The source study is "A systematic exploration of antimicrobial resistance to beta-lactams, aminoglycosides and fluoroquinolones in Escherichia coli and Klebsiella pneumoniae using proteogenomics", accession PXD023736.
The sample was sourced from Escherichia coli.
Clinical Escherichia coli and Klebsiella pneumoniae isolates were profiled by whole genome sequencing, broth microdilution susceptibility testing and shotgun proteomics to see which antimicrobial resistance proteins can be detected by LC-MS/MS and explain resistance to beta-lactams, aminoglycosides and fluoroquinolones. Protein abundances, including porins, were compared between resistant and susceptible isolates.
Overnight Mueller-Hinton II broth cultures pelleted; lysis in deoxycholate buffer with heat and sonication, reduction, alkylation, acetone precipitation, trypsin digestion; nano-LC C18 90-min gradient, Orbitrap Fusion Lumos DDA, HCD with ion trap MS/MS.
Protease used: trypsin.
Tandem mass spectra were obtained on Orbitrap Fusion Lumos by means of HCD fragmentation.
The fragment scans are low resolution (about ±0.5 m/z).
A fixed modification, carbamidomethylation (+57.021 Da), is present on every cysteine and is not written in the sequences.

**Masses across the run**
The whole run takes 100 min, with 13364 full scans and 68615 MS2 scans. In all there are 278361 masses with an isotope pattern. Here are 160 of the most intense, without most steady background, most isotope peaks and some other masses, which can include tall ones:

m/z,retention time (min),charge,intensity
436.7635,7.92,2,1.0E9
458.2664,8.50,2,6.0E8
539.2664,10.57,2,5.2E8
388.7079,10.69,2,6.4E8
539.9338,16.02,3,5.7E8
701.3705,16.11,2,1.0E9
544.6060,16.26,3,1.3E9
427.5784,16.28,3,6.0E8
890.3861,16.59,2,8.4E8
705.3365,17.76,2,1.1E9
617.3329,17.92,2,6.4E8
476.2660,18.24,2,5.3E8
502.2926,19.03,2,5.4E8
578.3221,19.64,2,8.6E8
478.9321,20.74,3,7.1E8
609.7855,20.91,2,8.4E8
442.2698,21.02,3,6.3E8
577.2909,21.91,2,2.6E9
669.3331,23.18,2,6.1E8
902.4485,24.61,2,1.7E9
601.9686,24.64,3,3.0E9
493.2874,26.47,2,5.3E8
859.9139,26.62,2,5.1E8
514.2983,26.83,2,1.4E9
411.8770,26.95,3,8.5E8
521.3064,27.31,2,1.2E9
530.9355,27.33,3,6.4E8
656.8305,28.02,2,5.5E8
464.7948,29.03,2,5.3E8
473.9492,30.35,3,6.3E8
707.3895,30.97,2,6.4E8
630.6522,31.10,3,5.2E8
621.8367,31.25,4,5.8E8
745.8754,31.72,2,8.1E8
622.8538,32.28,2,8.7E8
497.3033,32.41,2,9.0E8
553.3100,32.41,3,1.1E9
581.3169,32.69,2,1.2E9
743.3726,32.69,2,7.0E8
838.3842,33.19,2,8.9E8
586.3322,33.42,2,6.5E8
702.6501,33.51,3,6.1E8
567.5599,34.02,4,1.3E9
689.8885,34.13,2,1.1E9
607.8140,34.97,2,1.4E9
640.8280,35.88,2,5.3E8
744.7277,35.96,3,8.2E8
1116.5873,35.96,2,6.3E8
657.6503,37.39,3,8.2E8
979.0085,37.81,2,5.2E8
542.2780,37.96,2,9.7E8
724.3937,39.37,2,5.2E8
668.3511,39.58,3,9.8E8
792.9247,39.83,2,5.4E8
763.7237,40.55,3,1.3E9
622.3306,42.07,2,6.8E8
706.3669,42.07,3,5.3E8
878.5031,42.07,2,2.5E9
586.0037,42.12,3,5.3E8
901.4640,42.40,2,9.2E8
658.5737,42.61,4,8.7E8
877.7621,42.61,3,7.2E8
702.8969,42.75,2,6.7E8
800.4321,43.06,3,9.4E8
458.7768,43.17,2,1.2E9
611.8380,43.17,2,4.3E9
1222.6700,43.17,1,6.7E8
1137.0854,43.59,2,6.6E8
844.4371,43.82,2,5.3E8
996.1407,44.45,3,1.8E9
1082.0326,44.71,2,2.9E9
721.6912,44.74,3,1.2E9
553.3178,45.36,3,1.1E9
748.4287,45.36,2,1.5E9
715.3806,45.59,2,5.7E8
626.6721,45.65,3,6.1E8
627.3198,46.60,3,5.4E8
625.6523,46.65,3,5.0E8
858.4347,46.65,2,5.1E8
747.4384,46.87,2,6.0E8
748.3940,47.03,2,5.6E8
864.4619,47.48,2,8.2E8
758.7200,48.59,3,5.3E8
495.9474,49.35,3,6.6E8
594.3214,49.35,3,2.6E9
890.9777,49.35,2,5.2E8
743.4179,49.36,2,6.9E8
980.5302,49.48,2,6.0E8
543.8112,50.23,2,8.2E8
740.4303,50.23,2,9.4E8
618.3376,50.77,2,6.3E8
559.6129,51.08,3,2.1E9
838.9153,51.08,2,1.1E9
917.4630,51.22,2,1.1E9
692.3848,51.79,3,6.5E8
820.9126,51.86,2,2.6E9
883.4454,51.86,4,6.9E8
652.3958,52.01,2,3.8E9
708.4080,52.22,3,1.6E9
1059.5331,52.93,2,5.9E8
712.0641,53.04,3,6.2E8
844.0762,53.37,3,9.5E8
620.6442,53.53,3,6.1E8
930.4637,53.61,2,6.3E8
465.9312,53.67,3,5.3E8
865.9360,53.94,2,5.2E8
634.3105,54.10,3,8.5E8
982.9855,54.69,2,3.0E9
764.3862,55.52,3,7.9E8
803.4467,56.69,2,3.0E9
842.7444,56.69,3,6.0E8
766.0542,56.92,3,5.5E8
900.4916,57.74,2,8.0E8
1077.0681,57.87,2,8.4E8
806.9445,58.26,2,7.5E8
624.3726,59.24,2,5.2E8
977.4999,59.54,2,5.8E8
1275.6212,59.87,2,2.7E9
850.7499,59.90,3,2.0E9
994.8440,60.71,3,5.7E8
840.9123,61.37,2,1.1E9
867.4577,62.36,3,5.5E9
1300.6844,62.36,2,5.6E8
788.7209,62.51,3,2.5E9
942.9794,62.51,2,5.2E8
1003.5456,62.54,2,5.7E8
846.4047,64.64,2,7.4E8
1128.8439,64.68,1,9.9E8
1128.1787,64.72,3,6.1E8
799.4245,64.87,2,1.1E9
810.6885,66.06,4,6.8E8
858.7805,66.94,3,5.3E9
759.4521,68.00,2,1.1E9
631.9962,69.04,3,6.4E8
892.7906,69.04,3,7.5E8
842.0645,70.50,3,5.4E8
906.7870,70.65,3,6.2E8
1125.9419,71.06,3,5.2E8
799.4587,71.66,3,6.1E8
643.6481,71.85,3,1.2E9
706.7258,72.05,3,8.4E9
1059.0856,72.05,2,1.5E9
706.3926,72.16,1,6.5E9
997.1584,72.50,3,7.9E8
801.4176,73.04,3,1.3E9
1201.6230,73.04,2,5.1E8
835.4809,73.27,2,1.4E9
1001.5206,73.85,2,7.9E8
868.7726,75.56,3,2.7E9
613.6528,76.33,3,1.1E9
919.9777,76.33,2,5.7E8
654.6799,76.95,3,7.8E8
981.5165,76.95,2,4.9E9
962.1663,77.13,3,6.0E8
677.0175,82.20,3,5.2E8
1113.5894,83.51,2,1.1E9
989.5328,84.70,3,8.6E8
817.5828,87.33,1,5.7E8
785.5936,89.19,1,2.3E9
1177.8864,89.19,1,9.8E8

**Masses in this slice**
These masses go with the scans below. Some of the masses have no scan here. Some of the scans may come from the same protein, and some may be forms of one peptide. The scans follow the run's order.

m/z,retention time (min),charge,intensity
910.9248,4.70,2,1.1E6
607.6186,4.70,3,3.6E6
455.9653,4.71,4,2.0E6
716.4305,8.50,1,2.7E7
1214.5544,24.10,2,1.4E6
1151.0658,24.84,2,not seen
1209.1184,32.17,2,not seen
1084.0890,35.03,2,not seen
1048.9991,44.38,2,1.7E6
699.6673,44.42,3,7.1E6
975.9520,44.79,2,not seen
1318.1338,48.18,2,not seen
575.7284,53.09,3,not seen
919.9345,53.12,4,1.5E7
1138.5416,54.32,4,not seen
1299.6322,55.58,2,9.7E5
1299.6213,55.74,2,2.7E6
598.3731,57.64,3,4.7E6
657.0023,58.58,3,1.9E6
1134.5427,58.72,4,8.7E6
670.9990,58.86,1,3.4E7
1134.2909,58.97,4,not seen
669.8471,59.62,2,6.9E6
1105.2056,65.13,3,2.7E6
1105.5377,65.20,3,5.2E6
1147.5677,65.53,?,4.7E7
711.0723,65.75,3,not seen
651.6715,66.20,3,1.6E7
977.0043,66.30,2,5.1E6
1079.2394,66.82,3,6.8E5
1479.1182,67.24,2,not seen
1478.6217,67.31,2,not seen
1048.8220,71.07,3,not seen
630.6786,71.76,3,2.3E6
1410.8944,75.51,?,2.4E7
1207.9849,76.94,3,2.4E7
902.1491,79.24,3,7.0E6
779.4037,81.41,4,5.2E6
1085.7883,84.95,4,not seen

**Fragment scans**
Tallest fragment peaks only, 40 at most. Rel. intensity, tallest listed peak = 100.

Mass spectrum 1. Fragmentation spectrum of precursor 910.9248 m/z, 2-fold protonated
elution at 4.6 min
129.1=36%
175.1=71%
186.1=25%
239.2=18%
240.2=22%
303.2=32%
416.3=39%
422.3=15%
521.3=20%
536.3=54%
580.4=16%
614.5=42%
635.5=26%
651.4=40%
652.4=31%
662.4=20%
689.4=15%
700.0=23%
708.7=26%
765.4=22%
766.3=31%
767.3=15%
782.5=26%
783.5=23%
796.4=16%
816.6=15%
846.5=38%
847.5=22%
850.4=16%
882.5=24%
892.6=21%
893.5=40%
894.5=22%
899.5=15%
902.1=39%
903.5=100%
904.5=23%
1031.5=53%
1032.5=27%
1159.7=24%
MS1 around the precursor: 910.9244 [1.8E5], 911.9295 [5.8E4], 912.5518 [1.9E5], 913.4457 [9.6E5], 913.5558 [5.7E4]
Ions assigned:
* 175.1 = y1 +R
* 536.3 = y4 +FVD
* 651.4 = y5 +D
* 766.3 = y6 +D
* 903.5 = y7 +H
* 1031.5 = y8 +K
* 1159.7 = y9 +K
* 580.4 = y9++
* 662.4 = b6
* 635.5 = y10-H2O++
* 700.0 = y11-H2O++
* 902.1 = prec-H2O++
* 767.3 = y6 iso1
* 904.5 = y7 iso1
* 1032.5 = y8 iso1
Ranking:
1. TSTDEQKKHDDFVDR, probability 99%
From: Serine/threonine kinase YeaG (yeaG, P0ACY5)

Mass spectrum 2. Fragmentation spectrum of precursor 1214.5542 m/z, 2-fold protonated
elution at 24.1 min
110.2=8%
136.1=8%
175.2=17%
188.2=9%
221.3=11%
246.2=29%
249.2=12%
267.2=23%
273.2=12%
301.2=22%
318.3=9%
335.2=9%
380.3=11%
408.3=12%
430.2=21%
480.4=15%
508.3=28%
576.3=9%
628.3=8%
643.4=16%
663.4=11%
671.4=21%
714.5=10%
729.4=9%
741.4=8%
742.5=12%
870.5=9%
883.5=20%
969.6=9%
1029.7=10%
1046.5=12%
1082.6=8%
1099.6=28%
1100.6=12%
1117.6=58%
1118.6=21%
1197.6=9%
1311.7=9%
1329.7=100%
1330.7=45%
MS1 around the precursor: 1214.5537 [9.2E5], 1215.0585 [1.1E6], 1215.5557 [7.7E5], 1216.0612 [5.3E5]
Ions assigned:
* 175.2 = y1 +R
* 335.2 = y2 +C
* 576.3 = y5 +GAL
* 663.4 = y6 +S
* 883.5 = y8 +GY
* 1046.5 = y9 +Y
* 1117.6 = y10 +A
* 1329.7 = y12 +PD
* 1029.7 = y18++
* 508.3 = b4
* 671.4 = b5 +Y
* 742.5 = b6 +A
* 870.5 = b7 +Q
* 1099.6 = b9 +ND
* 1311.7 = b11 +PD
* 318.3 = y2-NH3
* 430.2 = y3-H2O
* 1082.6 = b9-NH3
* 480.4 = a4
* 643.4 = a5
* 714.5 = a6
* 110.2 = immonium H
* 136.1 = immonium Y
* 1100.6 = b9 iso1
* 1118.6 = y10 iso1
* 1330.7 = y12 iso1
Ranking:
1. KLEHYAQNDPDAYGYSGALCR, probability 99%
From: Serine/threonine kinase YeaG (yeaG, P0ACY5)

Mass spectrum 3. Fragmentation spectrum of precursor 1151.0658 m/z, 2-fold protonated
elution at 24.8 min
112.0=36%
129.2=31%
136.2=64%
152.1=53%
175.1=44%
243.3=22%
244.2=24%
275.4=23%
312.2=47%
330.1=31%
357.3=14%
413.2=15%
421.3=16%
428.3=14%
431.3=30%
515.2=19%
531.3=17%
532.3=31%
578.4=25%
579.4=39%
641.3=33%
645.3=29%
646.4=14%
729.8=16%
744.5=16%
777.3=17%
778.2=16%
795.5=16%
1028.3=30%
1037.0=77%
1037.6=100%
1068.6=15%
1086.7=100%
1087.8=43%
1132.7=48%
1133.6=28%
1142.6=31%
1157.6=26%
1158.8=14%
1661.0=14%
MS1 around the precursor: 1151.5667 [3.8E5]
Ions assigned:
* 175.1 = y1 +R
* 532.3 = y5
* 645.3 = y6 +I
* 744.5 = y7 +V
* 1157.6 = y11
* 579.4 = y11++
* 1661.0 = y15
* 1037.0 = y19++
* 357.3 = b3 +LDQ
* 428.3 = b4 +A
* 641.3 = b6 +GR
* 729.8 = b13++
* 515.2 = y5-NH3
* 136.2 = immonium Y
* 646.4 = y6 iso1
* 1158.8 = y11 iso1
Ranking:
1. LDQAGRPYNEGEQVVIGGNER, probability 99%
From: Thymidine kinase (tdk, P0A3L9)

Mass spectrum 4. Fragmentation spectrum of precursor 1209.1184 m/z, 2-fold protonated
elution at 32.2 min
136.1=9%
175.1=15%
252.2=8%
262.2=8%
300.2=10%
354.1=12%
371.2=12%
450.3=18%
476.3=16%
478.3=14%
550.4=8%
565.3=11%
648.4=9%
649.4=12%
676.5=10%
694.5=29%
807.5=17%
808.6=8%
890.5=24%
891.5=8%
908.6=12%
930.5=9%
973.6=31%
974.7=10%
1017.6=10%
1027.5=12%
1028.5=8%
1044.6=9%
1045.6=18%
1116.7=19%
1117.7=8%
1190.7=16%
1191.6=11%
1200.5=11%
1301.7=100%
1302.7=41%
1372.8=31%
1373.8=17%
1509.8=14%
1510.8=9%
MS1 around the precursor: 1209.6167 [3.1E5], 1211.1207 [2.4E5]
Ions assigned:
* 175.1 = y1 +R
* 262.2 = y2 +S
* 476.3 = y4 +TL
* 973.6 = y9
* 1044.6 = y10 +A
* 1301.7 = y12 +PC
* 1372.8 = y13 +A
* 1509.8 = y14 +H
* 478.3 = b4
* 565.3 = b5 +S
* 694.5 = b6 +E
* 807.5 = b7 +L
* 908.6 = b8 +T
* 1045.6 = b9 +H
* 1116.7 = b10 +A
* 1373.8 = b12 +PC
* 676.5 = b6-H2O
* 890.5 = b8-H2O
* 450.3 = a4
* 1017.6 = a9
* 1027.5 = b9-H2O or y10-NH3
* 1200.5 = prec-H2O++
* 808.6 = b7 iso1
* 974.7 = y9 iso1
* 1117.7 = b10 iso1
* 1302.7 = y12 iso1
* 1510.8 = y14 iso1
Ranking:
1. LLNHSELTHAPCAPGTLETLSR, probability 99%
From: Serine/threonine kinase YeaG (yeaG, P0ACY5)

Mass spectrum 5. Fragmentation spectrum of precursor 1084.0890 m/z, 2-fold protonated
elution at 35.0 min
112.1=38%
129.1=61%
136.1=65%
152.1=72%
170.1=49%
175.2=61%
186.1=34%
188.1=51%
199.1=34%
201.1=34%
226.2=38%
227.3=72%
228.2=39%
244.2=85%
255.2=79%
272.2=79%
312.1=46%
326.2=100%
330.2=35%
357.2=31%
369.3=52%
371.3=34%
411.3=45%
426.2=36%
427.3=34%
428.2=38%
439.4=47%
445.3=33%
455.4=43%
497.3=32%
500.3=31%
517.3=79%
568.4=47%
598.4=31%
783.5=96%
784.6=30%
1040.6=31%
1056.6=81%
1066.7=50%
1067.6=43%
Ions assigned:
* 244.2 = y2 +PK
* 445.3 = y4 +SN
* 783.5 = y8
* 1040.6 = y10 +EK
* 330.2 = b3 +ESL
* 129.1 = y1-H2O
* 226.2 = y2-H2O
* 199.1 = b2-H2O
* 312.1 = b3-H2O
* 426.2 = b4-H2O
* 497.3 = b5-H2O
* 784.6 = y8 iso1
Ranking:
1. ESLNAELEKIEKPAGISNPK, probability 90%
From: Serine/threonine kinase YeaG (yeaG, P0ACY5)

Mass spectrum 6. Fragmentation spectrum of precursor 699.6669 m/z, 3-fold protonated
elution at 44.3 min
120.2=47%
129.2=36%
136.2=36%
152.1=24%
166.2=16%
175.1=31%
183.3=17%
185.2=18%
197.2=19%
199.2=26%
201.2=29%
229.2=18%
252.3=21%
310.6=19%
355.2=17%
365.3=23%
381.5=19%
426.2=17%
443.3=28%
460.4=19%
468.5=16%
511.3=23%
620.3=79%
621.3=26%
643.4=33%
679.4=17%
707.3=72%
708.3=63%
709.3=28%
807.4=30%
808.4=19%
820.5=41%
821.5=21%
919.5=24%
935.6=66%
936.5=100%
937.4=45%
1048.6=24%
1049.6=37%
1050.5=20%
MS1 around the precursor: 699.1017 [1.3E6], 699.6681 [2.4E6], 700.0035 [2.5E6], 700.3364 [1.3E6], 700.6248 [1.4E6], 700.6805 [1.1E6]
Ions assigned:
* 175.1 = y1 +R
* 620.3 = y5
* 707.3 = y6 +S
* 820.5 = y7 +I
* 935.6 = y8 +D
* 1048.6 = y9 +I
* 252.3 = b2 +NH
* 365.3 = b3 +L
* 183.3 = b3++
* 807.4 = b8
* 936.5 = b9 +E
* 1049.6 = b10 +I
* 919.5 = b9-NH3
* 468.5 = y8++ or b9++
* 621.3 = y5 iso1
* 808.4 = b8 iso1
* 821.5 = y7 iso1
* 937.4 = b9 iso1
* 1050.5 = b10 iso1
Ranking:
1. NHLNGN(deam)GVEIIDISPMGCR, probability 55%
2. NHLN(deam)GNGVEIIDISPMGCR, probability 40%
Too few site-determining ions to place the modification firmly.
From: S-ribosylhomocysteine lyase (luxS, Q8X902)

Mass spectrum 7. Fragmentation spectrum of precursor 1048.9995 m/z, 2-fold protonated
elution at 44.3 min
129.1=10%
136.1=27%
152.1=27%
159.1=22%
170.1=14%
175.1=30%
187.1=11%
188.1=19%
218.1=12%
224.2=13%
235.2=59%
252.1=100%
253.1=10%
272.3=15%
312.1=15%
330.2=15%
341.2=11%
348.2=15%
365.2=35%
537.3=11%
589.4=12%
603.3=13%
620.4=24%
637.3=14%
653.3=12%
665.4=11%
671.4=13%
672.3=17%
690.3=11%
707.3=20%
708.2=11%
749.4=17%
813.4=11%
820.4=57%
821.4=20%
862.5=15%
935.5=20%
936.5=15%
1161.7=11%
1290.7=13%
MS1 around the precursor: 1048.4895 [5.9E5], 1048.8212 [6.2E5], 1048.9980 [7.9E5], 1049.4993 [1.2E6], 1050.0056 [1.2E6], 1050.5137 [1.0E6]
Ions assigned:
* 175.1 = y1 +R
* 620.4 = y5
* 707.3 = y6 +S
* 820.4 = y7 +I
* 935.5 = y8 +D
* 1161.7 = y10 +II
* 1290.7 = y11 +E
* 252.1 = b2 +NH
* 365.2 = b3 +L
* 537.3 = b5 +N(deam)G
* 936.5 = b9
* 603.3 = y5-NH3
* 235.2 = b2-NH3
* 348.2 = b3-NH3
* 224.2 = a2
* 690.3 = b7-H2O or y6-NH3
* 821.4 = y7 iso1
Ranking:
1. NHLN(deam)GNGVEIIDISPMGCR, probability 75%
2. NHLNGN(deam)GVEIIDISPMGCR, probability 20%
Too few site-determining ions to place the modification firmly.
From: S-ribosylhomocysteine lyase (luxS, Q8X902)

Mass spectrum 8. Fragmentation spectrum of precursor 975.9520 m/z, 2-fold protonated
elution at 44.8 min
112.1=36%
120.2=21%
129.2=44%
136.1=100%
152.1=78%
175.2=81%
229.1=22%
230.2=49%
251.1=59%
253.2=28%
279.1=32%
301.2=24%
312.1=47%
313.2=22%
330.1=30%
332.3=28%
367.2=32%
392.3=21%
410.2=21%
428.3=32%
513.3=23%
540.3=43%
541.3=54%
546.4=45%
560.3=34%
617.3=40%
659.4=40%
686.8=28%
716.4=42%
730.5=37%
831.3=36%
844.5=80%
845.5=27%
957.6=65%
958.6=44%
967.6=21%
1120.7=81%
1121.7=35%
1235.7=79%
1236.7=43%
Ions assigned:
* 175.2 = y1 +R
* 546.4 = y5
* 659.4 = y6 +L
* 730.5 = y7 +A
* 844.5 = y8 +N
* 957.6 = y9 +I
* 1120.7 = y10 +Y
* 1235.7 = y11 +D
* 686.8 = y12++ +H
* 279.1 = b2 +DY
* 716.4 = b6
* 831.3 = b7 +D
* 332.3 = b3-H2O
* 251.1 = a2
* 136.1 = immonium Y
* 845.5 = y8 iso1
* 958.6 = y9 iso1
* 1121.7 = y10 iso1
* 1236.7 = y11 iso1
Ranking:
1. DYADNHDYINALANSVR, probability 99%
From: Ferrochelatase (hemH, Q8XD39)

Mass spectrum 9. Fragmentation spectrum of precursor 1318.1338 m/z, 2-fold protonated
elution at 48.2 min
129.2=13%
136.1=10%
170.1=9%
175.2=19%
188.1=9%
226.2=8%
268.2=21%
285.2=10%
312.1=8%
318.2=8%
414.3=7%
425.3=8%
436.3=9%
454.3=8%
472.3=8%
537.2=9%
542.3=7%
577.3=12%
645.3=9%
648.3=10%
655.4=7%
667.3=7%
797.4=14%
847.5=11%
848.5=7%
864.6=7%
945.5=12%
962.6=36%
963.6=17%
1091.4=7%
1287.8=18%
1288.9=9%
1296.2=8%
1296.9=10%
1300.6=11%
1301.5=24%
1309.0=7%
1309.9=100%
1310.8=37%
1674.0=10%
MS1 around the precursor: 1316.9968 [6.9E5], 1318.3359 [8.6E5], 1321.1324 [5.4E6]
Ions assigned:
* 175.2 = y1 +R
* 436.3 = y3 +TC
* 537.2 = y4 +T
* 797.4 = y6 +FL
* 1674.0 = y13
* 285.2 = b2 +QR
* 577.3 = b4 +YE
* 648.3 = b5 +A
* 847.5 = b7 +AK
* 962.6 = b8 +D
* 1091.4 = b9 +E
* 318.2 = y2-NH3
* 268.2 = b2-NH3
* 945.5 = b8-NH3
* 1309.0 = prec-H2O++
* 136.1 = immonium Y
* 848.5 = b7 iso1
* 963.6 = b8 iso1
Ranking:
1. QRYEAAKDEEFTLQEFLTTCR, probability 99%
From: Serine/threonine kinase YeaG (yeaG, P0ACY5)

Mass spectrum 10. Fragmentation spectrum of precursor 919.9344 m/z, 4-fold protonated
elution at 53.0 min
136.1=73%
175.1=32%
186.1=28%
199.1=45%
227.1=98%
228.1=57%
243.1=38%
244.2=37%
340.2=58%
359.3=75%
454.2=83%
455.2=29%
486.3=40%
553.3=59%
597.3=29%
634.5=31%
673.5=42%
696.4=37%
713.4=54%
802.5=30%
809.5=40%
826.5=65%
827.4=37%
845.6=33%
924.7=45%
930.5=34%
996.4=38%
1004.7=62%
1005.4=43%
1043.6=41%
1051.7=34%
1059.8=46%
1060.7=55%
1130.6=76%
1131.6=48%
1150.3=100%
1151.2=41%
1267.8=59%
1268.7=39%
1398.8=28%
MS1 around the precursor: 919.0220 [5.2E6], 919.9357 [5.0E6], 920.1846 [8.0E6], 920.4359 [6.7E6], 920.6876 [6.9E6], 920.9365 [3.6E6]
Ions assigned:
* 175.1 = y1 +R
* 359.3 = y3 +IA
* 673.5 = y6 +AQD
* 802.5 = y7 +E
* 930.5 = y8 +Q
* 1043.6 = y9 +L
* 1130.6 = y10 +S
* 1267.8 = y11 +H
* 634.5 = y11++
* 1398.8 = y12 +M
* 845.6 = y14++ +YQ
* 924.7 = y16++ +GT
* 1004.7 = y17++ +C
* 1150.3 = y19++ +YQ
* 713.4 = b6
* 826.5 = b7 +I
* 454.2 = b4-NH3
* 696.4 = b6-NH3
* 136.1 = immonium Y
* 455.2 = b4-NH3 iso1
* 827.4 = b7 iso1
* 1131.6 = y10 iso1
* 1268.7 = y11 iso1
Ranking:
1. VQDQNQIPELNVYQCGTYQMHSLQEAQDIAR, probability 99%
From: S-ribosylhomocysteine lyase (luxS, Q8X902)

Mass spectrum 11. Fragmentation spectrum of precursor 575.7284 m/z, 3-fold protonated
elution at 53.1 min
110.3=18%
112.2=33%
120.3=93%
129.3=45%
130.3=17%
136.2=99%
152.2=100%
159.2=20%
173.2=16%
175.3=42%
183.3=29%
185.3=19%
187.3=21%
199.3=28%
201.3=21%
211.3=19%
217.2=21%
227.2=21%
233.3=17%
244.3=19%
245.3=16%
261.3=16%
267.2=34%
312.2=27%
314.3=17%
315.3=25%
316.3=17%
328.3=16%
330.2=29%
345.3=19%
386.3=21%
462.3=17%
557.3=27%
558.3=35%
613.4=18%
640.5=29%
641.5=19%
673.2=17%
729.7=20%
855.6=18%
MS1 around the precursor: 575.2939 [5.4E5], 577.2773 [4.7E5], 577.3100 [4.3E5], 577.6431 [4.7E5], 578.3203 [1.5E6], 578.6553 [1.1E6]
Ions assigned: none made
Ranking: not identified

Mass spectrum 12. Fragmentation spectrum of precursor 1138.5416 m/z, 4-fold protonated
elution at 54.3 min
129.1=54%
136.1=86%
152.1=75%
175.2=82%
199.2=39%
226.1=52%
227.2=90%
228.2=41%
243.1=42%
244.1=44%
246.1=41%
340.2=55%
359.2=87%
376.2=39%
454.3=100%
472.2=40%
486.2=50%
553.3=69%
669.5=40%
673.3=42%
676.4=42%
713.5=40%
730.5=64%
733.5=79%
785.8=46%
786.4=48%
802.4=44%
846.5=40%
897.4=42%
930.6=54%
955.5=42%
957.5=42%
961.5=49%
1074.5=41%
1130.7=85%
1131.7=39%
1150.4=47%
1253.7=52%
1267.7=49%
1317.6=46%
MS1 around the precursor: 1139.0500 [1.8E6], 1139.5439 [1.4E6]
Ions assigned:
* 175.2 = y1 +R
* 246.1 = y2 +A
* 359.2 = y3 +I
* 673.3 = y6 +AQD
* 802.4 = y7 +E
* 930.6 = y8 +Q
* 1130.7 = y10 +SL
* 1267.7 = y11 +H
* 730.5 = b7
* 957.5 = b9 +KV
* 955.5 = b17++
* 136.1 = immonium Y
* 1131.7 = y10 iso1
Ranking:
1. AAMEDVLKVQDQNQIPELNVYQCGTYQM(ox)HSLQEAQDIAR picked at isotope +1, probability 60%
2. AAM(ox)EDVLKVQDQNQIPELNVYQCGTYQMHSLQEAQDIAR picked at isotope +1, probability 15%
3. AAMEDVLKVQDQNQIPELN(deam)VYQCGTYQM(ox)HSLQEAQDIAR, probability 5%
From: S-ribosylhomocysteine lyase (luxS, Q8X902), if the peptide is right

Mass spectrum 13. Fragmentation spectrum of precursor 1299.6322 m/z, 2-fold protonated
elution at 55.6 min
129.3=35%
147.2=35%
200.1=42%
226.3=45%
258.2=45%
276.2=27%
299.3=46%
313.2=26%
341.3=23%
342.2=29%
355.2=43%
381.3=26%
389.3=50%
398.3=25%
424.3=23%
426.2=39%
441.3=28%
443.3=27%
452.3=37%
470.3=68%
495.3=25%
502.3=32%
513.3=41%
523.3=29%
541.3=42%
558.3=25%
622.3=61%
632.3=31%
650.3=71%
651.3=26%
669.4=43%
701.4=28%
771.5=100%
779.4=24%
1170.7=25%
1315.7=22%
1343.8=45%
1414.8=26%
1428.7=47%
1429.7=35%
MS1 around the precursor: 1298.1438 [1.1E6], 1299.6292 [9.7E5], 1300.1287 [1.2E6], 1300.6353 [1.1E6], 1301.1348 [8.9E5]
Ions assigned:
* 147.2 = y1 +K
* 276.2 = y2 +E
* 389.3 = y3 +L
* 502.3 = y4 +I
* 701.4 = y6 +AQ
* 1170.7 = y10
* 398.3 = b4
* 513.3 = b5 +D
* 650.3 = b6 +H
* 1428.7 = b12
* 258.2 = y2-H2O
* 1414.8 = y12-NH3
* 381.3 = b4-NH3
* 495.3 = b5-H2O
* 632.3 = b6-H2O
* 622.3 = a6
* 651.3 = b6 iso1
* 1429.7 = b12 iso1
Ranking:
1. SPVNDHPFCLFNPQEDAQILEK, probability 90%
From: Serine/threonine kinase YeaG (yeaG, P0ACY5)

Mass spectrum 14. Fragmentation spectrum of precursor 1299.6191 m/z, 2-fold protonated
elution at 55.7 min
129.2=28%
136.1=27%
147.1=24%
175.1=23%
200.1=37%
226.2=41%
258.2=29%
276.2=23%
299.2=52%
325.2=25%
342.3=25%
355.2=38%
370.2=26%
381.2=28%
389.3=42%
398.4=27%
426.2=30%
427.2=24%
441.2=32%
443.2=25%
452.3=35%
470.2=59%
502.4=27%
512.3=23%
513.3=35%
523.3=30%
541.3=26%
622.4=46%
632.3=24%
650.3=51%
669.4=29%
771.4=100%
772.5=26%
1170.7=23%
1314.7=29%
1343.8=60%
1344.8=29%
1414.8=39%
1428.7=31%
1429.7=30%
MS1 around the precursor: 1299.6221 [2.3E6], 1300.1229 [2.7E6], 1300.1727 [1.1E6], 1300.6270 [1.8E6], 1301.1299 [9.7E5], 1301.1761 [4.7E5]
The same precursor as scan 13 and at about the same time. The peaks in common include that scan's b5, b6, b12, y1, y2, y3, y4 and y10.
Ions assigned:
* 147.1 = y1 +K
* 276.2 = y2 +E
* 389.3 = y3 +L
* 502.4 = y4 +I
* 1170.7 = y10
* 398.4 = b4
* 513.3 = b5 +D
* 650.3 = b6 +H
* 1314.7 = b11
* 1428.7 = b12 +N
* 129.2 = y1-H2O
* 258.2 = y2-H2O
* 1414.8 = y12-NH3
* 381.2 = b4-NH3
* 632.3 = b6-H2O
* 370.2 = a4
* 622.4 = a6
* 1429.7 = b12 iso1
Ranking:
1. SPVNDHPFCLFNPQEDAQILEK, probability 90%
From: Serine/threonine kinase YeaG (yeaG, P0ACY5)

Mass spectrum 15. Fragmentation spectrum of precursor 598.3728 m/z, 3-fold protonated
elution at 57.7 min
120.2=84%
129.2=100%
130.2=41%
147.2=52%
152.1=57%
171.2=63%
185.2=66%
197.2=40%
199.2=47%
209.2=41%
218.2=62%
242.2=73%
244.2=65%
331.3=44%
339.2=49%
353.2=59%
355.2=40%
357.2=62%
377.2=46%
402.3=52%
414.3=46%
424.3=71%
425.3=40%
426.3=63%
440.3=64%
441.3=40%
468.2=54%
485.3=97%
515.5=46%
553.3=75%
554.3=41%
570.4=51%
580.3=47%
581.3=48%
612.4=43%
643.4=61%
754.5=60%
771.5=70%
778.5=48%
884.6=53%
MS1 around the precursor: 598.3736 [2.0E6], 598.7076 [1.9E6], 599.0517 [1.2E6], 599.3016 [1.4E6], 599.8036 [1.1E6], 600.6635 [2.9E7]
Ions assigned:
* 147.2 = y1 +K
* 218.2 = y2 +A
* 331.3 = y3 +I
* 402.3 = y4 +A
* 515.5 = y5 +I
* 643.4 = y6 +Q
* 771.5 = y7 +Q
* 884.6 = y8 +L
* 199.2 = b2 +VV
* 426.3 = b4 +KV
* 612.4 = b5 +W
* 355.2 = b6++ +P
* 129.2 = y1-H2O
* 778.5 = b7-H2O
* 171.2 = a2
Ranking:
1. VVKVWPSILQQIAIAK, probability 99%
From: Serine/threonine kinase YeaG (yeaG, P0ACY5)

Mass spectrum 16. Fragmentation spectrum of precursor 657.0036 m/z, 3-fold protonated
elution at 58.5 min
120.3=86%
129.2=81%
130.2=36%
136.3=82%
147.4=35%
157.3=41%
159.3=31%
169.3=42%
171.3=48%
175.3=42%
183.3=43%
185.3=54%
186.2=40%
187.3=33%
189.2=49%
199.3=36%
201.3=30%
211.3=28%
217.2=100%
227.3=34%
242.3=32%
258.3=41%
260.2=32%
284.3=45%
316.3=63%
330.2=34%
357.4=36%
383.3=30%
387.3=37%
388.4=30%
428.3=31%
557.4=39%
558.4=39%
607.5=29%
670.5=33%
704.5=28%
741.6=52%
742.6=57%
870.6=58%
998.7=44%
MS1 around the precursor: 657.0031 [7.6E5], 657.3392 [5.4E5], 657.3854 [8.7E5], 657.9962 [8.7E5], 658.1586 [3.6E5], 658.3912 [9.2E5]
Ions assigned:
* 147.4 = y1 +K
* 260.2 = y2 +I
* 357.4 = y3 +P
* 428.3 = y4 +A
* 120.3 = immonium F
Ranking:
1. ANQGIMEFVEM(ox)FKAPIK, probability 55%
2. ANQGIM(ox)EFVEMFKAPIK, probability 30%
Too few site-determining ions to place the modification firmly.
From: Serine/threonine kinase YeaG (yeaG, P0ACY5)

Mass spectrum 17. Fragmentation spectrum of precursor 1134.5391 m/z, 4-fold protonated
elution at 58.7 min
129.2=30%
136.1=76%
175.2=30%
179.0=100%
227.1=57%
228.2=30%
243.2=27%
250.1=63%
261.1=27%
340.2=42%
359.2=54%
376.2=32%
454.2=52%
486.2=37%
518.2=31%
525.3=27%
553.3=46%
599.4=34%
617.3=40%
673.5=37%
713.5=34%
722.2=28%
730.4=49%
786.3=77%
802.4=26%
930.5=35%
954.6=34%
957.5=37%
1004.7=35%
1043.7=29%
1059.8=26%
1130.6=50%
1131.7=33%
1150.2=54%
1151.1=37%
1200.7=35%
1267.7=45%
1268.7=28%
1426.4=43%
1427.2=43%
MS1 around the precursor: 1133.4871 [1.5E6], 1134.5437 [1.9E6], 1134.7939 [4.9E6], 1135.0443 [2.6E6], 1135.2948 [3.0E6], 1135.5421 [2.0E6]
Ions assigned:
* 175.2 = y1 +R
* 359.2 = y3 +IA
* 673.5 = y6 +AQD
* 802.4 = y7 +E
* 930.5 = y8 +Q
* 1043.7 = y9 +L
* 1130.6 = y10 +S
* 1267.7 = y11 +H
* 1004.7 = y17++
* 1150.2 = y19++ +YQ
* 1426.4 = y24++
* 518.2 = b5
* 617.3 = b6 +V
* 730.4 = b7 +L
* 957.5 = b9 +KV
* 722.2 = b13++
* 1059.8 = y18-H2O++
* 1200.7 = b21++ or b11
* 136.1 = immonium Y
* 1131.7 = y10 iso1
* 1268.7 = y11 iso1
Ranking:
1. AAMEDVLKVQDQN(deam)QIPELNVYQCGTYQMHSLQEAQDIAR, probability 35%
2. AAMEDVLKVQDQNQIPELNVYQCGTYQMHSLQEAQDIAR picked at isotope +1, probability 15%
3. AAMEDVLKVQDQNQIPELN(deam)VYQCGTYQMHSLQEAQDIAR, probability 15%
4. AAMEDVLKVQDQ(deam)NQIPELNVYQCGTYQMHSLQEAQDIAR, probability 15%
From: S-ribosylhomocysteine lyase (luxS, Q8X902), if the peptide is right

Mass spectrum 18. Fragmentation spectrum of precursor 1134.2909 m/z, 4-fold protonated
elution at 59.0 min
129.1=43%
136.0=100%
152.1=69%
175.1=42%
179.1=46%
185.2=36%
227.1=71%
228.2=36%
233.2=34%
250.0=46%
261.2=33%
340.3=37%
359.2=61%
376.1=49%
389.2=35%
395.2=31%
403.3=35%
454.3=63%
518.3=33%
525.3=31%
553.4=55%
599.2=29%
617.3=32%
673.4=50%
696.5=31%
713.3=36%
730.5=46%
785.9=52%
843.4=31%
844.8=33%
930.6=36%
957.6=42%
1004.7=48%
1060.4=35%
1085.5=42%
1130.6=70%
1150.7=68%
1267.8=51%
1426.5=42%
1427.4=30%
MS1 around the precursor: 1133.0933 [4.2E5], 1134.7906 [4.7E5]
Compared with scan 10, the neutral mass is about 857.43 Da heavier. The peaks in common include that scan's y1, y3, y6, y8, y10, y11 and y17++.
Ions assigned:
* 175.1 = y1 +R
* 359.2 = y3 +IA
* 673.4 = y6 +AQD
* 930.6 = y8 +QE
* 1130.6 = y10 +SL
* 1267.8 = y11 +H
* 1004.7 = y17++
* 1426.5 = y24++
* 403.3 = b4
* 518.3 = b5 +D
* 617.3 = b6 +V
* 730.5 = b7 +L
* 957.6 = b9 +KV
* 1085.5 = b10 +Q
* 785.9 = b14++
* 599.2 = b6-H2O
* 136.0 = immonium Y
Ranking:
1. AAMEDVLKVQDQNQIPELNVYQCGTYQMHSLQEAQDIAR, probability 90%
From: S-ribosylhomocysteine lyase (luxS, Q8X902)

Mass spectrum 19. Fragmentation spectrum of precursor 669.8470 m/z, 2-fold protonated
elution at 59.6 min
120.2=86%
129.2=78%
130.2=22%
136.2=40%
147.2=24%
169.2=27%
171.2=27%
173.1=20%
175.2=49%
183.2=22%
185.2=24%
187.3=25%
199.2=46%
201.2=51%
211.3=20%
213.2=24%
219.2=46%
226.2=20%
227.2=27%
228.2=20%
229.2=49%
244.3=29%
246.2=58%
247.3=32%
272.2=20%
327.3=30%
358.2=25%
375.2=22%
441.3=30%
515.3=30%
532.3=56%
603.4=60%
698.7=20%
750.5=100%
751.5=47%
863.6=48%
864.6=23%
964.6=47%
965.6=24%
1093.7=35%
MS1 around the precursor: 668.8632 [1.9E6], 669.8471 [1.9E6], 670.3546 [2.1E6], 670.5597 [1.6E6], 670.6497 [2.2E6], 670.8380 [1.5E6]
Ions assigned:
* 175.2 = y1 +R
* 532.3 = y4 +PLF
* 603.4 = y5 +A
* 750.5 = y6 +F
* 863.6 = y7 +L
* 964.6 = y8 +T
* 1093.7 = y9 +E
* 246.2 = b2 +MN
* 375.2 = b3 +E
* 515.3 = y4-NH3
* 229.2 = b2-NH3
* 358.2 = b3-NH3
* 120.2 = immonium F
* 751.5 = y6 iso1
* 864.6 = y7 iso1
* 965.6 = y8 iso1
Ranking:
1. MNETLFAPLFR, probability 99%
From: Putative NAD(P)-binding protein YraR (yraR, P45469)

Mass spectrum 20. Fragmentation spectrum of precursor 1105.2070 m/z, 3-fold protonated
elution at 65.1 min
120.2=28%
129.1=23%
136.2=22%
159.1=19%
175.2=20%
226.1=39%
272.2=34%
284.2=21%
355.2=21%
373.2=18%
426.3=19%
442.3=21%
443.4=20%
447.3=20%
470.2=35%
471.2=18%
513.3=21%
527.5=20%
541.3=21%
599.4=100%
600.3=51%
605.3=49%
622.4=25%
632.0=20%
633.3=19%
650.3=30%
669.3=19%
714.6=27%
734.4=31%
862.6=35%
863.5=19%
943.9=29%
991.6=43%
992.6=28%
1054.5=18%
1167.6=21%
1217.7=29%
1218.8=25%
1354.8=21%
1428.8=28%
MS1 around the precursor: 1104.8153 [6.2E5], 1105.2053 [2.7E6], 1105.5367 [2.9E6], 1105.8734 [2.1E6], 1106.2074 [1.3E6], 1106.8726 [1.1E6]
Against scan 13, the neutral mass is about 715.35 Da heavier. The peaks in common include that scan's b5, b6 and b12. Shifted by that mass: that scan's y1 to 862.6 (y7 here), y2 to 991.6 (y8 here), y4 to 1217.7 (y10 here).
Ions assigned:
* 175.2 = y1 +R
* 272.2 = y2 +P
* 442.3 = y4 +GI
* 605.3 = y5 +Y
* 734.4 = y6 +E
* 862.6 = y7 +K
* 991.6 = y8 +E
* 1217.7 = y10 +IL
* 943.9 = y16++
* 284.2 = b3 +SPV
* 513.3 = b5 +ND
* 650.3 = b6 +H
* 1054.5 = b9 +PFC
* 1167.6 = b10 +L
* 1428.8 = b12 +FN
* 633.3 = b6-NH3
* 622.4 = a6
* 120.2 = immonium F
* 136.2 = immonium Y
* 863.5 = y7 iso1
* 992.6 = y8 iso1
* 1218.8 = y10 iso1
Ranking:
1. SPVNDHPFCLFNPQEDAQILEKEYGIPR, probability 99%
From: Serine/threonine kinase YeaG (yeaG, P0ACY5)

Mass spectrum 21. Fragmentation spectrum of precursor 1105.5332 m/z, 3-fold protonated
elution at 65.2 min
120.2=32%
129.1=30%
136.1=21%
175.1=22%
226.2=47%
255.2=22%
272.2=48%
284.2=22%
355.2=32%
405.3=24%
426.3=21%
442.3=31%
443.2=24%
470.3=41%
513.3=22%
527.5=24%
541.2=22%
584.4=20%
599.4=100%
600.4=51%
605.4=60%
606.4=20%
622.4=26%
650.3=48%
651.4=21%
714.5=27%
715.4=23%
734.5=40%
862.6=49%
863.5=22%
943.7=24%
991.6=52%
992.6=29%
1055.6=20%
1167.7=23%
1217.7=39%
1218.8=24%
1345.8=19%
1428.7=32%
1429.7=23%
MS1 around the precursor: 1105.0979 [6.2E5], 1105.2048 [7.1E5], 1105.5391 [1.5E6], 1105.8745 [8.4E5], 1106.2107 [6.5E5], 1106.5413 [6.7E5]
Compared with scan 20, the neutral mass is about 0.98 Da heavier. Recurring here: scan 20's y2, y4, y5, y6, y7, y8, y10 and y16++.
Ions assigned:
* 175.1 = y1 +R
* 272.2 = y2 +P
* 442.3 = y4 +GI
* 605.4 = y5 +Y
* 734.5 = y6 +E
* 862.6 = y7 +K
* 991.6 = y8 +E
* 1217.7 = y10 +IL
* 1345.8 = y11 +Q
* 943.7 = y16++
* 284.2 = b3 +SPV
* 513.3 = b5 +ND
* 650.3 = b6 +H
* 1167.7 = b10
* 584.4 = b10++
* 255.2 = y2-NH3
* 622.4 = a6
* 120.2 = immonium F
* 136.1 = immonium Y
* 606.4 = y5 iso1
* 651.4 = b6 iso1
* 863.5 = y7 iso1
* 992.6 = y8 iso1
* 1218.8 = y10 iso1
Ranking:
1. SPVNDHPFCLFN(deam)PQEDAQILEKEYGIPR, probability 60%
2. SPVNDHPFCLFNPQEDAQILEKEYGIPR picked at isotope +1, probability 15%
3. SPVNDHPFCLFNPQ(deam)EDAQILEKEYGIPR, probability 10%
From: Serine/threonine kinase YeaG (yeaG, P0ACY5)

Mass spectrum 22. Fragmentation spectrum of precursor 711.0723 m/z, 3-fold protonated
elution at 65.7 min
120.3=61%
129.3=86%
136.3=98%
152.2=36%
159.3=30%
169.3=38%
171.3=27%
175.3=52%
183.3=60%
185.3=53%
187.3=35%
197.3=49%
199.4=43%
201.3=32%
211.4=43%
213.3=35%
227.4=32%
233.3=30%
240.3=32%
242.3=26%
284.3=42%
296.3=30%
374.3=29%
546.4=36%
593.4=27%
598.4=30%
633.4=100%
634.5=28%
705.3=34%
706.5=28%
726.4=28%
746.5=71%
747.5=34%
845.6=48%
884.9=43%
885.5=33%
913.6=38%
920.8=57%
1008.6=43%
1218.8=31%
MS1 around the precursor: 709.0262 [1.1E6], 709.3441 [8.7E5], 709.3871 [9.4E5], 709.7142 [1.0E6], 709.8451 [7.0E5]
Ions assigned:
* 175.3 = y1 +R
* 546.4 = y5
* 633.4 = y6 +S
* 746.5 = y7 +L
* 845.6 = y8 +V
* 1008.6 = y9 +Y
* 1218.8 = y11 +PI
* 242.3 = b2 +LK
* 913.6 = b8
* 705.3 = prec-H2O+++
* 136.3 = immonium Y
* 634.5 = y6 iso1
* 747.5 = y7 iso1
Ranking:
1. LKSLMQLVPIYVLSANGER, probability 99%
From: Serine/threonine kinase YeaG (yeaG, P0ACY5)

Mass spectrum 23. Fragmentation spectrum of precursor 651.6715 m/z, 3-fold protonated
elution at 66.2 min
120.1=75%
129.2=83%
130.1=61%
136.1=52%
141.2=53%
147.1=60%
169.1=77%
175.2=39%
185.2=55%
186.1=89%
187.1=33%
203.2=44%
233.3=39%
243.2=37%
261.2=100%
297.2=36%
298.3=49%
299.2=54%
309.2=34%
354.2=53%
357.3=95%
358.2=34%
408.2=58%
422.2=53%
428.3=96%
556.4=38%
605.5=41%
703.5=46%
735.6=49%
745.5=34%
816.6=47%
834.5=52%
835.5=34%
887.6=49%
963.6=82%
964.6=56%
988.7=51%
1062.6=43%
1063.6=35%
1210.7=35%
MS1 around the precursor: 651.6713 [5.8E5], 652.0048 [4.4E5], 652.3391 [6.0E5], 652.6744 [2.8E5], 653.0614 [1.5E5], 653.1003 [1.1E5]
Ions assigned:
* 147.1 = y1 +K
* 357.3 = y3 +PI
* 428.3 = y4 +A
* 556.4 = y5 +K
* 703.5 = y6 +F
* 834.5 = y7 +M
* 963.6 = y8 +E
* 1062.6 = y9 +V
* 605.5 = y10++ +F
* 735.6 = y12++ +ME
* 186.1 = b2 +AN
* 129.2 = y1-H2O
* 169.1 = b2-NH3
* 120.1 = immonium F
* 835.5 = y7 iso1
* 964.6 = y8 iso1
* 1063.6 = y9 iso1
Ranking:
1. ANQGIMEFVEMFKAPIK, probability 99%
From: Serine/threonine kinase YeaG (yeaG, P0ACY5)

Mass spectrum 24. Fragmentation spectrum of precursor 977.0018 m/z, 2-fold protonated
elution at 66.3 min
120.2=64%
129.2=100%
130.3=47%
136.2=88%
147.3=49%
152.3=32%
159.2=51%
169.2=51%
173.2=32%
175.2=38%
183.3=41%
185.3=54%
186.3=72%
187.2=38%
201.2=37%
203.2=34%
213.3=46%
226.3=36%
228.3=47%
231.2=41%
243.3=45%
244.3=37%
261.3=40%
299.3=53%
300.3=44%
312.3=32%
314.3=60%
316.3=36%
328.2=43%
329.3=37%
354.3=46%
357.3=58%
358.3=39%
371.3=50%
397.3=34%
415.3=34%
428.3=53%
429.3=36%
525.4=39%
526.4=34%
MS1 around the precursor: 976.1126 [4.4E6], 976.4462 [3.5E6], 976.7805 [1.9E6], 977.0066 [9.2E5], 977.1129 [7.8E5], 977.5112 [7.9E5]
Same neutral mass as scan 23, in a different charge state and at about the same time. The peaks in common include scan 23's b2, y1, y3 and y4.
Ions assigned:
* 147.3 = y1 +K
* 357.3 = y3 +PI
* 428.3 = y4 +A
* 186.3 = b2 +AN
* 314.3 = b3 +Q
* 371.3 = b4 +G
* 129.2 = y1-H2O
* 354.3 = b4-NH3
* 120.2 = immonium F
Ranking:
1. ANQGIMEFVEMFKAPIK, probability 90%
From: Serine/threonine kinase YeaG (yeaG, P0ACY5)

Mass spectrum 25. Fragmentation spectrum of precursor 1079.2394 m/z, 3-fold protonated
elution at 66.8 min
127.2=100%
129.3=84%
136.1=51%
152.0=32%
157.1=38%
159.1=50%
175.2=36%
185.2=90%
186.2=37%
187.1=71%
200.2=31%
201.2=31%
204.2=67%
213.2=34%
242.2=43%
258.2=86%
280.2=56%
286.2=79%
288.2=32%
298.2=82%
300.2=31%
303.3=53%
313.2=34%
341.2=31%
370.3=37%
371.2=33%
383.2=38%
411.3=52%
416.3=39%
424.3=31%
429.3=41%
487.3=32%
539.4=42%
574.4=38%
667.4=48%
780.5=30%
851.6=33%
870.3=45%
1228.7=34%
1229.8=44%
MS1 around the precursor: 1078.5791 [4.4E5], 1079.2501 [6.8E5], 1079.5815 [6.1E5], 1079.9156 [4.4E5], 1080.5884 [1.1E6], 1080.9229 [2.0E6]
Ions assigned:
* 204.2 = y2 +GK
* 303.3 = y3 +V
* 416.3 = y4 +L
* 487.3 = y5 +A
* 574.4 = y6 +S
* 286.2 = b2 +VW
* 383.2 = b3 +P
* 258.2 = a2
* 159.1 = immonium W
Ranking:
1. VWPSILQQIAIAKTEPGDENNQDISALVGK picked at isotope +1, probability 50%
From: Serine/threonine kinase YeaG (yeaG, P0ACY5), if the peptide is right

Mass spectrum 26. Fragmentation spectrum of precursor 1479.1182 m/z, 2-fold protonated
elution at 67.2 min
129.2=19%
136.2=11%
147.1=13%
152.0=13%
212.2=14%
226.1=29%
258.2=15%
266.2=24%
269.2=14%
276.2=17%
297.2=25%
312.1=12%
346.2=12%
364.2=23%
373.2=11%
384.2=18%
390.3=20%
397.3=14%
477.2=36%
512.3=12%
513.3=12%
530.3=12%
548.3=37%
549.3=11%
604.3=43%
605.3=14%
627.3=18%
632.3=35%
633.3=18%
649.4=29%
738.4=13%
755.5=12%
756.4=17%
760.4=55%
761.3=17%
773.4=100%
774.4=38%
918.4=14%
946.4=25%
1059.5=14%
Ions assigned:
* 147.1 = y1 +K
* 276.2 = y2 +E
* 390.3 = y3 +N
* 477.2 = y4 +S
* 548.3 = y5 +A
* 773.4 = y7 +PQ
* 364.2 = b3 +FTD
* 632.3 = b5 +MH
* 760.4 = b6 +Q
* 946.4 = b7 +W
* 1059.5 = b8 +I
* 258.2 = y2-H2O
* 373.2 = y3-NH3
* 530.3 = y5-H2O
* 756.4 = y7-NH3
* 346.2 = b3-H2O
* 604.3 = a5
* 918.4 = a7
* 755.5 = y13++ or y7-H2O
* 549.3 = y5 iso1
* 633.3 = b5 iso1
* 761.3 = b6 iso1
* 774.4 = y7 iso1
Ranking:
1. FTDMHQWICDLEDFDDDPQASNEK picked at isotope +1, probability 98%
From: Protein IscX (iscX, P0C0M0)

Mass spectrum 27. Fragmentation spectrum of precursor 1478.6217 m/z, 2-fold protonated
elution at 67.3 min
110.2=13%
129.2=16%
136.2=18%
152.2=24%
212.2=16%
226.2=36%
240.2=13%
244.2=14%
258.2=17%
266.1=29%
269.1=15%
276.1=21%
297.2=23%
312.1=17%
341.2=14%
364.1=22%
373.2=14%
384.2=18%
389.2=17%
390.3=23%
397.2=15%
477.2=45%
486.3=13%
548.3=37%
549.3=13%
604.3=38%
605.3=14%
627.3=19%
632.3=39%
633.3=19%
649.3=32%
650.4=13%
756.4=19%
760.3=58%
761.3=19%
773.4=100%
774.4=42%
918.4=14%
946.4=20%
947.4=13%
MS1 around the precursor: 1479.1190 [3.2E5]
Ions assigned:
* 276.1 = y2 +EK
* 390.3 = y3 +N
* 477.2 = y4 +S
* 548.3 = y5 +A
* 773.4 = y7 +PQ
* 364.1 = b3 +FTD
* 632.3 = b5 +MH
* 760.3 = b6 +Q
* 946.4 = b7 +W
* 129.2 = y1-H2O
* 258.2 = y2-H2O
* 373.2 = y3-NH3
* 756.4 = y7-NH3
* 604.3 = a5
* 918.4 = a7
* 110.2 = immonium H
* 549.3 = y5 iso1
* 633.3 = b5 iso1
* 761.3 = b6 iso1
* 774.4 = y7 iso1
* 947.4 = b7 iso1
Ranking:
1. FTDMHQWICDLEDFDDDPQASNEK, probability 90%
From: Protein IscX (iscX, P0C0M0)

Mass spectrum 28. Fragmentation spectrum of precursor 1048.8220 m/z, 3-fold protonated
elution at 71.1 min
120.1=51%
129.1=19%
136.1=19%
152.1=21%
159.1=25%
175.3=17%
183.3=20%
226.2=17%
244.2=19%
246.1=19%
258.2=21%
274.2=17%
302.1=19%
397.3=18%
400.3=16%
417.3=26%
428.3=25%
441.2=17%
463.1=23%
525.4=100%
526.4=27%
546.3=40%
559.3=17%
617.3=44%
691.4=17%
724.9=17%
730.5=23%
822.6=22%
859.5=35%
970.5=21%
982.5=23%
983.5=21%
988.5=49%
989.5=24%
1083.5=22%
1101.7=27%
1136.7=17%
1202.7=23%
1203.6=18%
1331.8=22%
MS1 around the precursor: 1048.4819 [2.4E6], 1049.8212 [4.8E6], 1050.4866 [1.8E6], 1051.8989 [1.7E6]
Ions assigned:
* 175.3 = y1 +R
* 417.3 = y3 +QN
* 546.3 = y4 +E
* 617.3 = y5 +A
* 730.5 = y6 +I
* 859.5 = y7 +E
* 988.5 = y8 +E
* 1101.7 = y9 +L
* 1202.7 = y10 +T
* 1331.8 = y11 +E
* 691.4 = b7
* 822.6 = b8 +M
* 982.5 = b9 +C
* 1136.7 = b11 +PG
* 400.3 = y3-NH3
* 970.5 = y8-H2O
* 129.1 = a2
* 120.1 = immonium F
* 989.5 = y8 iso1
* 1203.6 = y10 iso1
Ranking:
1. GVGHIQVMCPGFAADCLETLEEIAEQNR, probability 99%
From: Ferrochelatase (hemH, Q8XD39)

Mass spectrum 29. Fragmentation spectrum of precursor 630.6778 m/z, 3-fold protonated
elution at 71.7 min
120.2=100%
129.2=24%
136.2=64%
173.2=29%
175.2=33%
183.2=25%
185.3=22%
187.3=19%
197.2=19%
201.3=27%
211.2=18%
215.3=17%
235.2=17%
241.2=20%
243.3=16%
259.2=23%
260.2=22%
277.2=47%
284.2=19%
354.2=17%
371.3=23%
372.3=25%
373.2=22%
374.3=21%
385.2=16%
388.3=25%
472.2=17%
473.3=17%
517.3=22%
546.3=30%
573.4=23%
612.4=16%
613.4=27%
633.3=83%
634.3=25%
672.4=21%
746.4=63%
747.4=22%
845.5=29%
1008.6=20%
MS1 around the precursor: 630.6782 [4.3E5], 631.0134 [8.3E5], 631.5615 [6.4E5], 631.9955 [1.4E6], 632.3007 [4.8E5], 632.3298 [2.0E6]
Compared with scan 22, this peptide measures about 241.18 Da lighter. The peaks in common include that scan's y1, y5, y6, y7 and y9. Moved by the same mass: that scan's b8 to 672.4 (b6 here).
Ions assigned:
* 175.2 = y1 +R
* 546.3 = y5
* 633.3 = y6 +S
* 746.4 = y7 +L
* 1008.6 = y9 +YV
* 201.3 = b2 +SL
* 573.4 = b5 +MQL
* 672.4 = b6 +V
* 183.2 = b2-H2O
* 173.2 = a2
* 845.5 = y8 or y15++
* 136.2 = immonium Y
* 634.3 = y6 iso1
* 747.4 = y7 iso1
Ranking:
1. SLMQLVPIYVLSANGER, probability 99%
From: Serine/threonine kinase YeaG (yeaG, P0ACY5)

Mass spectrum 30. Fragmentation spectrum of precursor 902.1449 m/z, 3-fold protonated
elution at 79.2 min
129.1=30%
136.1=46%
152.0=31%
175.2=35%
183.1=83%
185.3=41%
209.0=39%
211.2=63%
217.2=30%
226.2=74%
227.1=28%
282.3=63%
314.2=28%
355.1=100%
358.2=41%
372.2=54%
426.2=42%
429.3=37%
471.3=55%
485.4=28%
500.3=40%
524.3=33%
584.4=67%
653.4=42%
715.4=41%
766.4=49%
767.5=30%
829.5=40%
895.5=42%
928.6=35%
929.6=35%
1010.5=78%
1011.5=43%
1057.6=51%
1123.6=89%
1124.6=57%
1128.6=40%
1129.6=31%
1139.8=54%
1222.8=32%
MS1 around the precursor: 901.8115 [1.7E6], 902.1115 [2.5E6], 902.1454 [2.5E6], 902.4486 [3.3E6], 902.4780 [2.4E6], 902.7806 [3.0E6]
Ions assigned:
* 929.6 = y8
* 1057.6 = y10 +AG
* 217.2 = b2 +SE
* 314.2 = b3 +P
* 524.3 = b5 +LP
* 1222.8 = b24++
* 129.1 = y1-H2O
* 136.1 = immonium Y
Ranking:
1. SEPLPLAFAVQDGASYAGAILKDELK picked at isotope +1, probability 60%
2. SEPLPLAFAVQ(deam)DGASYAGAILKDELK, probability 15%
Either deamidation, or the instrument picked a heavier isotope.
From: D-alanyl-D-alanine carboxypeptidase DacB (dacB, P24228), if the peptide is right

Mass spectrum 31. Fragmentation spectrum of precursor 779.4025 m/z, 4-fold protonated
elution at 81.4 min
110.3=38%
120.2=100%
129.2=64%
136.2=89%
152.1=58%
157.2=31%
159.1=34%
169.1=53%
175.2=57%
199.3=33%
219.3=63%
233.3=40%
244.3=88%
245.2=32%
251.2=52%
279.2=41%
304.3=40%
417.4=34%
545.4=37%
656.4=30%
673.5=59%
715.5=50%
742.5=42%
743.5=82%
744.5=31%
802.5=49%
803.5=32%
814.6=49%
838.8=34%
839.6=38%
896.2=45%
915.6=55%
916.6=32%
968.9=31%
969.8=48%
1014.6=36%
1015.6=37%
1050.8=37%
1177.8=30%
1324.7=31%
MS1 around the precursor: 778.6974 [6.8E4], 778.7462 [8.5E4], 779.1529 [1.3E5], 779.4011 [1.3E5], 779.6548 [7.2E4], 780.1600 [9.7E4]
Ions assigned:
* 175.2 = y1 +R
* 304.3 = y2 +E
* 417.4 = y3 +I
* 545.4 = y4 +Q
* 673.5 = y5 +Q
* 802.5 = y6 +E
* 915.6 = y7 +L
* 1014.6 = y8 +V
* 1324.7 = y10 +FY
* 838.8 = b15++
* 968.9 = b17++ +LF
* 1050.8 = b18++ +Y
* 814.6 = b21+++ +VLE
* 157.2 = y1-H2O
* 219.3 = a2
* 1177.8 = y9 or y20++
* 110.3 = immonium H
* 120.2 = immonium F
* 136.2 = immonium Y
* 803.5 = y6 iso1
* 916.6 = y7 iso1
Ranking:
1. VFNFDHVEVAANPVHLFYVLEQQIER picked at isotope +1, probability 85%
From: Serine/threonine kinase YeaG (yeaG, P0ACY5)

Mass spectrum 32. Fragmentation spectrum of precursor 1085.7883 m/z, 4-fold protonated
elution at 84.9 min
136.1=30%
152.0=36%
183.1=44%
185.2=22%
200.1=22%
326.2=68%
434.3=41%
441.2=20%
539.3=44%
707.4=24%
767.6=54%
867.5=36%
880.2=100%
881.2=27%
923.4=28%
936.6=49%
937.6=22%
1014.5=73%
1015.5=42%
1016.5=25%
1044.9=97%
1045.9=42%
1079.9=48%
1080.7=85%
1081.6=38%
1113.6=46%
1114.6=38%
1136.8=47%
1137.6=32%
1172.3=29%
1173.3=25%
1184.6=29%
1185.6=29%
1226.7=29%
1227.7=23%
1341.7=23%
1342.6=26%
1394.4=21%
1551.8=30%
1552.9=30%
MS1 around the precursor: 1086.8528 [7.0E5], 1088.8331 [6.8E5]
Ions assigned:
* 434.3 = y4
* 707.4 = y6 +CL
* 867.5 = y7 +C
* 1014.5 = y8 +F
* 1113.6 = y9 +V
* 1226.7 = y10 +I
* 1341.7 = y11 +D
* 1551.8 = y13 +PI
* 539.3 = b5
* 1015.5 = y8 iso1
* 1114.6 = y9 iso1
* 1227.7 = y10 iso1
* 1552.9 = y13 iso1
Ranking:
1. RPLGDM(ox)PGVFNPHDPQLSDALAQVTDPIDIVFCCLGTTR picked at isotope +1, probability 65%
2. RPLGDM(ox)PGVFN(deam)PHDPQLSDALAQVTDPIDIVFCCLGTTR, probability 10%
3. RPLGDMPGVFNPH(ox)DPQLSDALAQVTDPIDIVFCCLGTTR picked at isotope +1, probability 5%
From: Putative NAD(P)-binding protein YraR (yraR, P45469), if the peptide is right

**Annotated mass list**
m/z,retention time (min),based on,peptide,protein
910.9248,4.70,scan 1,TSTDEQKKHDDFVDR,yeaG
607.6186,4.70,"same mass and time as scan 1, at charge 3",TSTDEQKKHDDFVDR,yeaG
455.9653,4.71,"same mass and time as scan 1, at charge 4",TSTDEQKKHDDFVDR,yeaG
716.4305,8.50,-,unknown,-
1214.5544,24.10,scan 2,KLEHYAQNDPDAYGYSGALCR,yeaG
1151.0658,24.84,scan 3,LDQAGRPYNEGEQVVIGGNER,tdk
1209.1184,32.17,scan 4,LLNHSELTHAPCAPGTLETLSR,yeaG
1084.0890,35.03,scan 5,ESLNAELEKIEKPAGISNPK,yeaG
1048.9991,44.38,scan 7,NHLN(deam)GNGVEIIDISPMGCR (site uncertain),luxS
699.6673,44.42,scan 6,NHLNGN(deam)GVEIIDISPMGCR (site uncertain),luxS
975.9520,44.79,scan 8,DYADNHDYINALANSVR,hemH
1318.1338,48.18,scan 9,QRYEAAKDEEFTLQEFLTTCR,yeaG
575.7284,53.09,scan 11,unknown,-
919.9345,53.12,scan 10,VQDQNQIPELNVYQCGTYQMHSLQEAQDIAR,luxS
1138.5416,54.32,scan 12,AAMEDVLKVQDQNQIPELNVYQCGTYQM(ox)HSLQEAQDIAR picked at isotope +1 (uncertain),"luxS, if the peptide is right"
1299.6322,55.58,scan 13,SPVNDHPFCLFNPQEDAQILEK,yeaG
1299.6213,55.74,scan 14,SPVNDHPFCLFNPQEDAQILEK,yeaG
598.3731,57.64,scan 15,VVKVWPSILQQIAIAK,yeaG
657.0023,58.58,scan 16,ANQGIMEFVEM(ox)FKAPIK (site uncertain),yeaG
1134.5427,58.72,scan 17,AAMEDVLKVQDQN(deam)QIPELNVYQCGTYQMHSLQEAQDIAR (only a guess),"luxS, if the peptide is right"
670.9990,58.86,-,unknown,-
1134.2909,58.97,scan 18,AAMEDVLKVQDQNQIPELNVYQCGTYQMHSLQEAQDIAR,luxS
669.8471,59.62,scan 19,MNETLFAPLFR,yraR
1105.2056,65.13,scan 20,SPVNDHPFCLFNPQEDAQILEKEYGIPR,yeaG
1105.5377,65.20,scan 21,SPVNDHPFCLFN(deam)PQEDAQILEKEYGIPR (modification uncertain),yeaG
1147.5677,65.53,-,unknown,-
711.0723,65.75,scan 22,LKSLMQLVPIYVLSANGER,yeaG
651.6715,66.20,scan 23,ANQGIMEFVEMFKAPIK,yeaG
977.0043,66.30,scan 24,ANQGIMEFVEMFKAPIK,yeaG
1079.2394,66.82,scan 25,VWPSILQQIAIAKTEPGDENNQDISALVGK picked at isotope +1 (only a guess),"yeaG, if the peptide is right"
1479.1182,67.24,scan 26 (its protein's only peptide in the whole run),FTDMHQWICDLEDFDDDPQASNEK picked at isotope +1,iscX (rests on one peptide)
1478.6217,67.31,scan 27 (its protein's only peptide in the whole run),FTDMHQWICDLEDFDDDPQASNEK,iscX (rests on one peptide)
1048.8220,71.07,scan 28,GVGHIQVMCPGFAADCLETLEEIAEQNR,hemH
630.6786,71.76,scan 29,SLMQLVPIYVLSANGER,yeaG
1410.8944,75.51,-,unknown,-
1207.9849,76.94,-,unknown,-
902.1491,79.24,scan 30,SEPLPLAFAVQDGASYAGAILKDELK picked at isotope +1 (uncertain),"dacB, if the peptide is right"
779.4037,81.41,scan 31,VFNFDHVEVAANPVHLFYVLEQQIER picked at isotope +1,yeaG
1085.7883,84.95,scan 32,RPLGDM(ox)PGVFNPHDPQLSDALAQVTDPIDIVFCCLGTTR picked at isotope +1 (uncertain),"yraR, if the peptide is right"

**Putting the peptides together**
- Scans 1, 2, 4, 5, 9, 13, 14, 15, 16, 20, 21, 22, 23, 24, 29 and 31: 12 peptides of Serine/threonine kinase YeaG (yeaG, P0ACY5). These scans cover residues 9-29, 123-169, 196-211, 233-270, 345-366, 431-456, 531-550 and 605-619 of its 644 residues. Scan 25 may belong here too.
- Scans 6, 7, 10 and 18: 3 peptides of S-ribosylhomocysteine lyase (luxS, Q8X902). These scans cover residues 66-84 and 106-144 of its 171 residues. Scans 12 and 17 may belong here too.
- Scans 8 and 28: 2 peptides of Ferrochelatase (hemH, Q8XD39). These scans cover residues 161-177 and 258-285 of its 320 residues.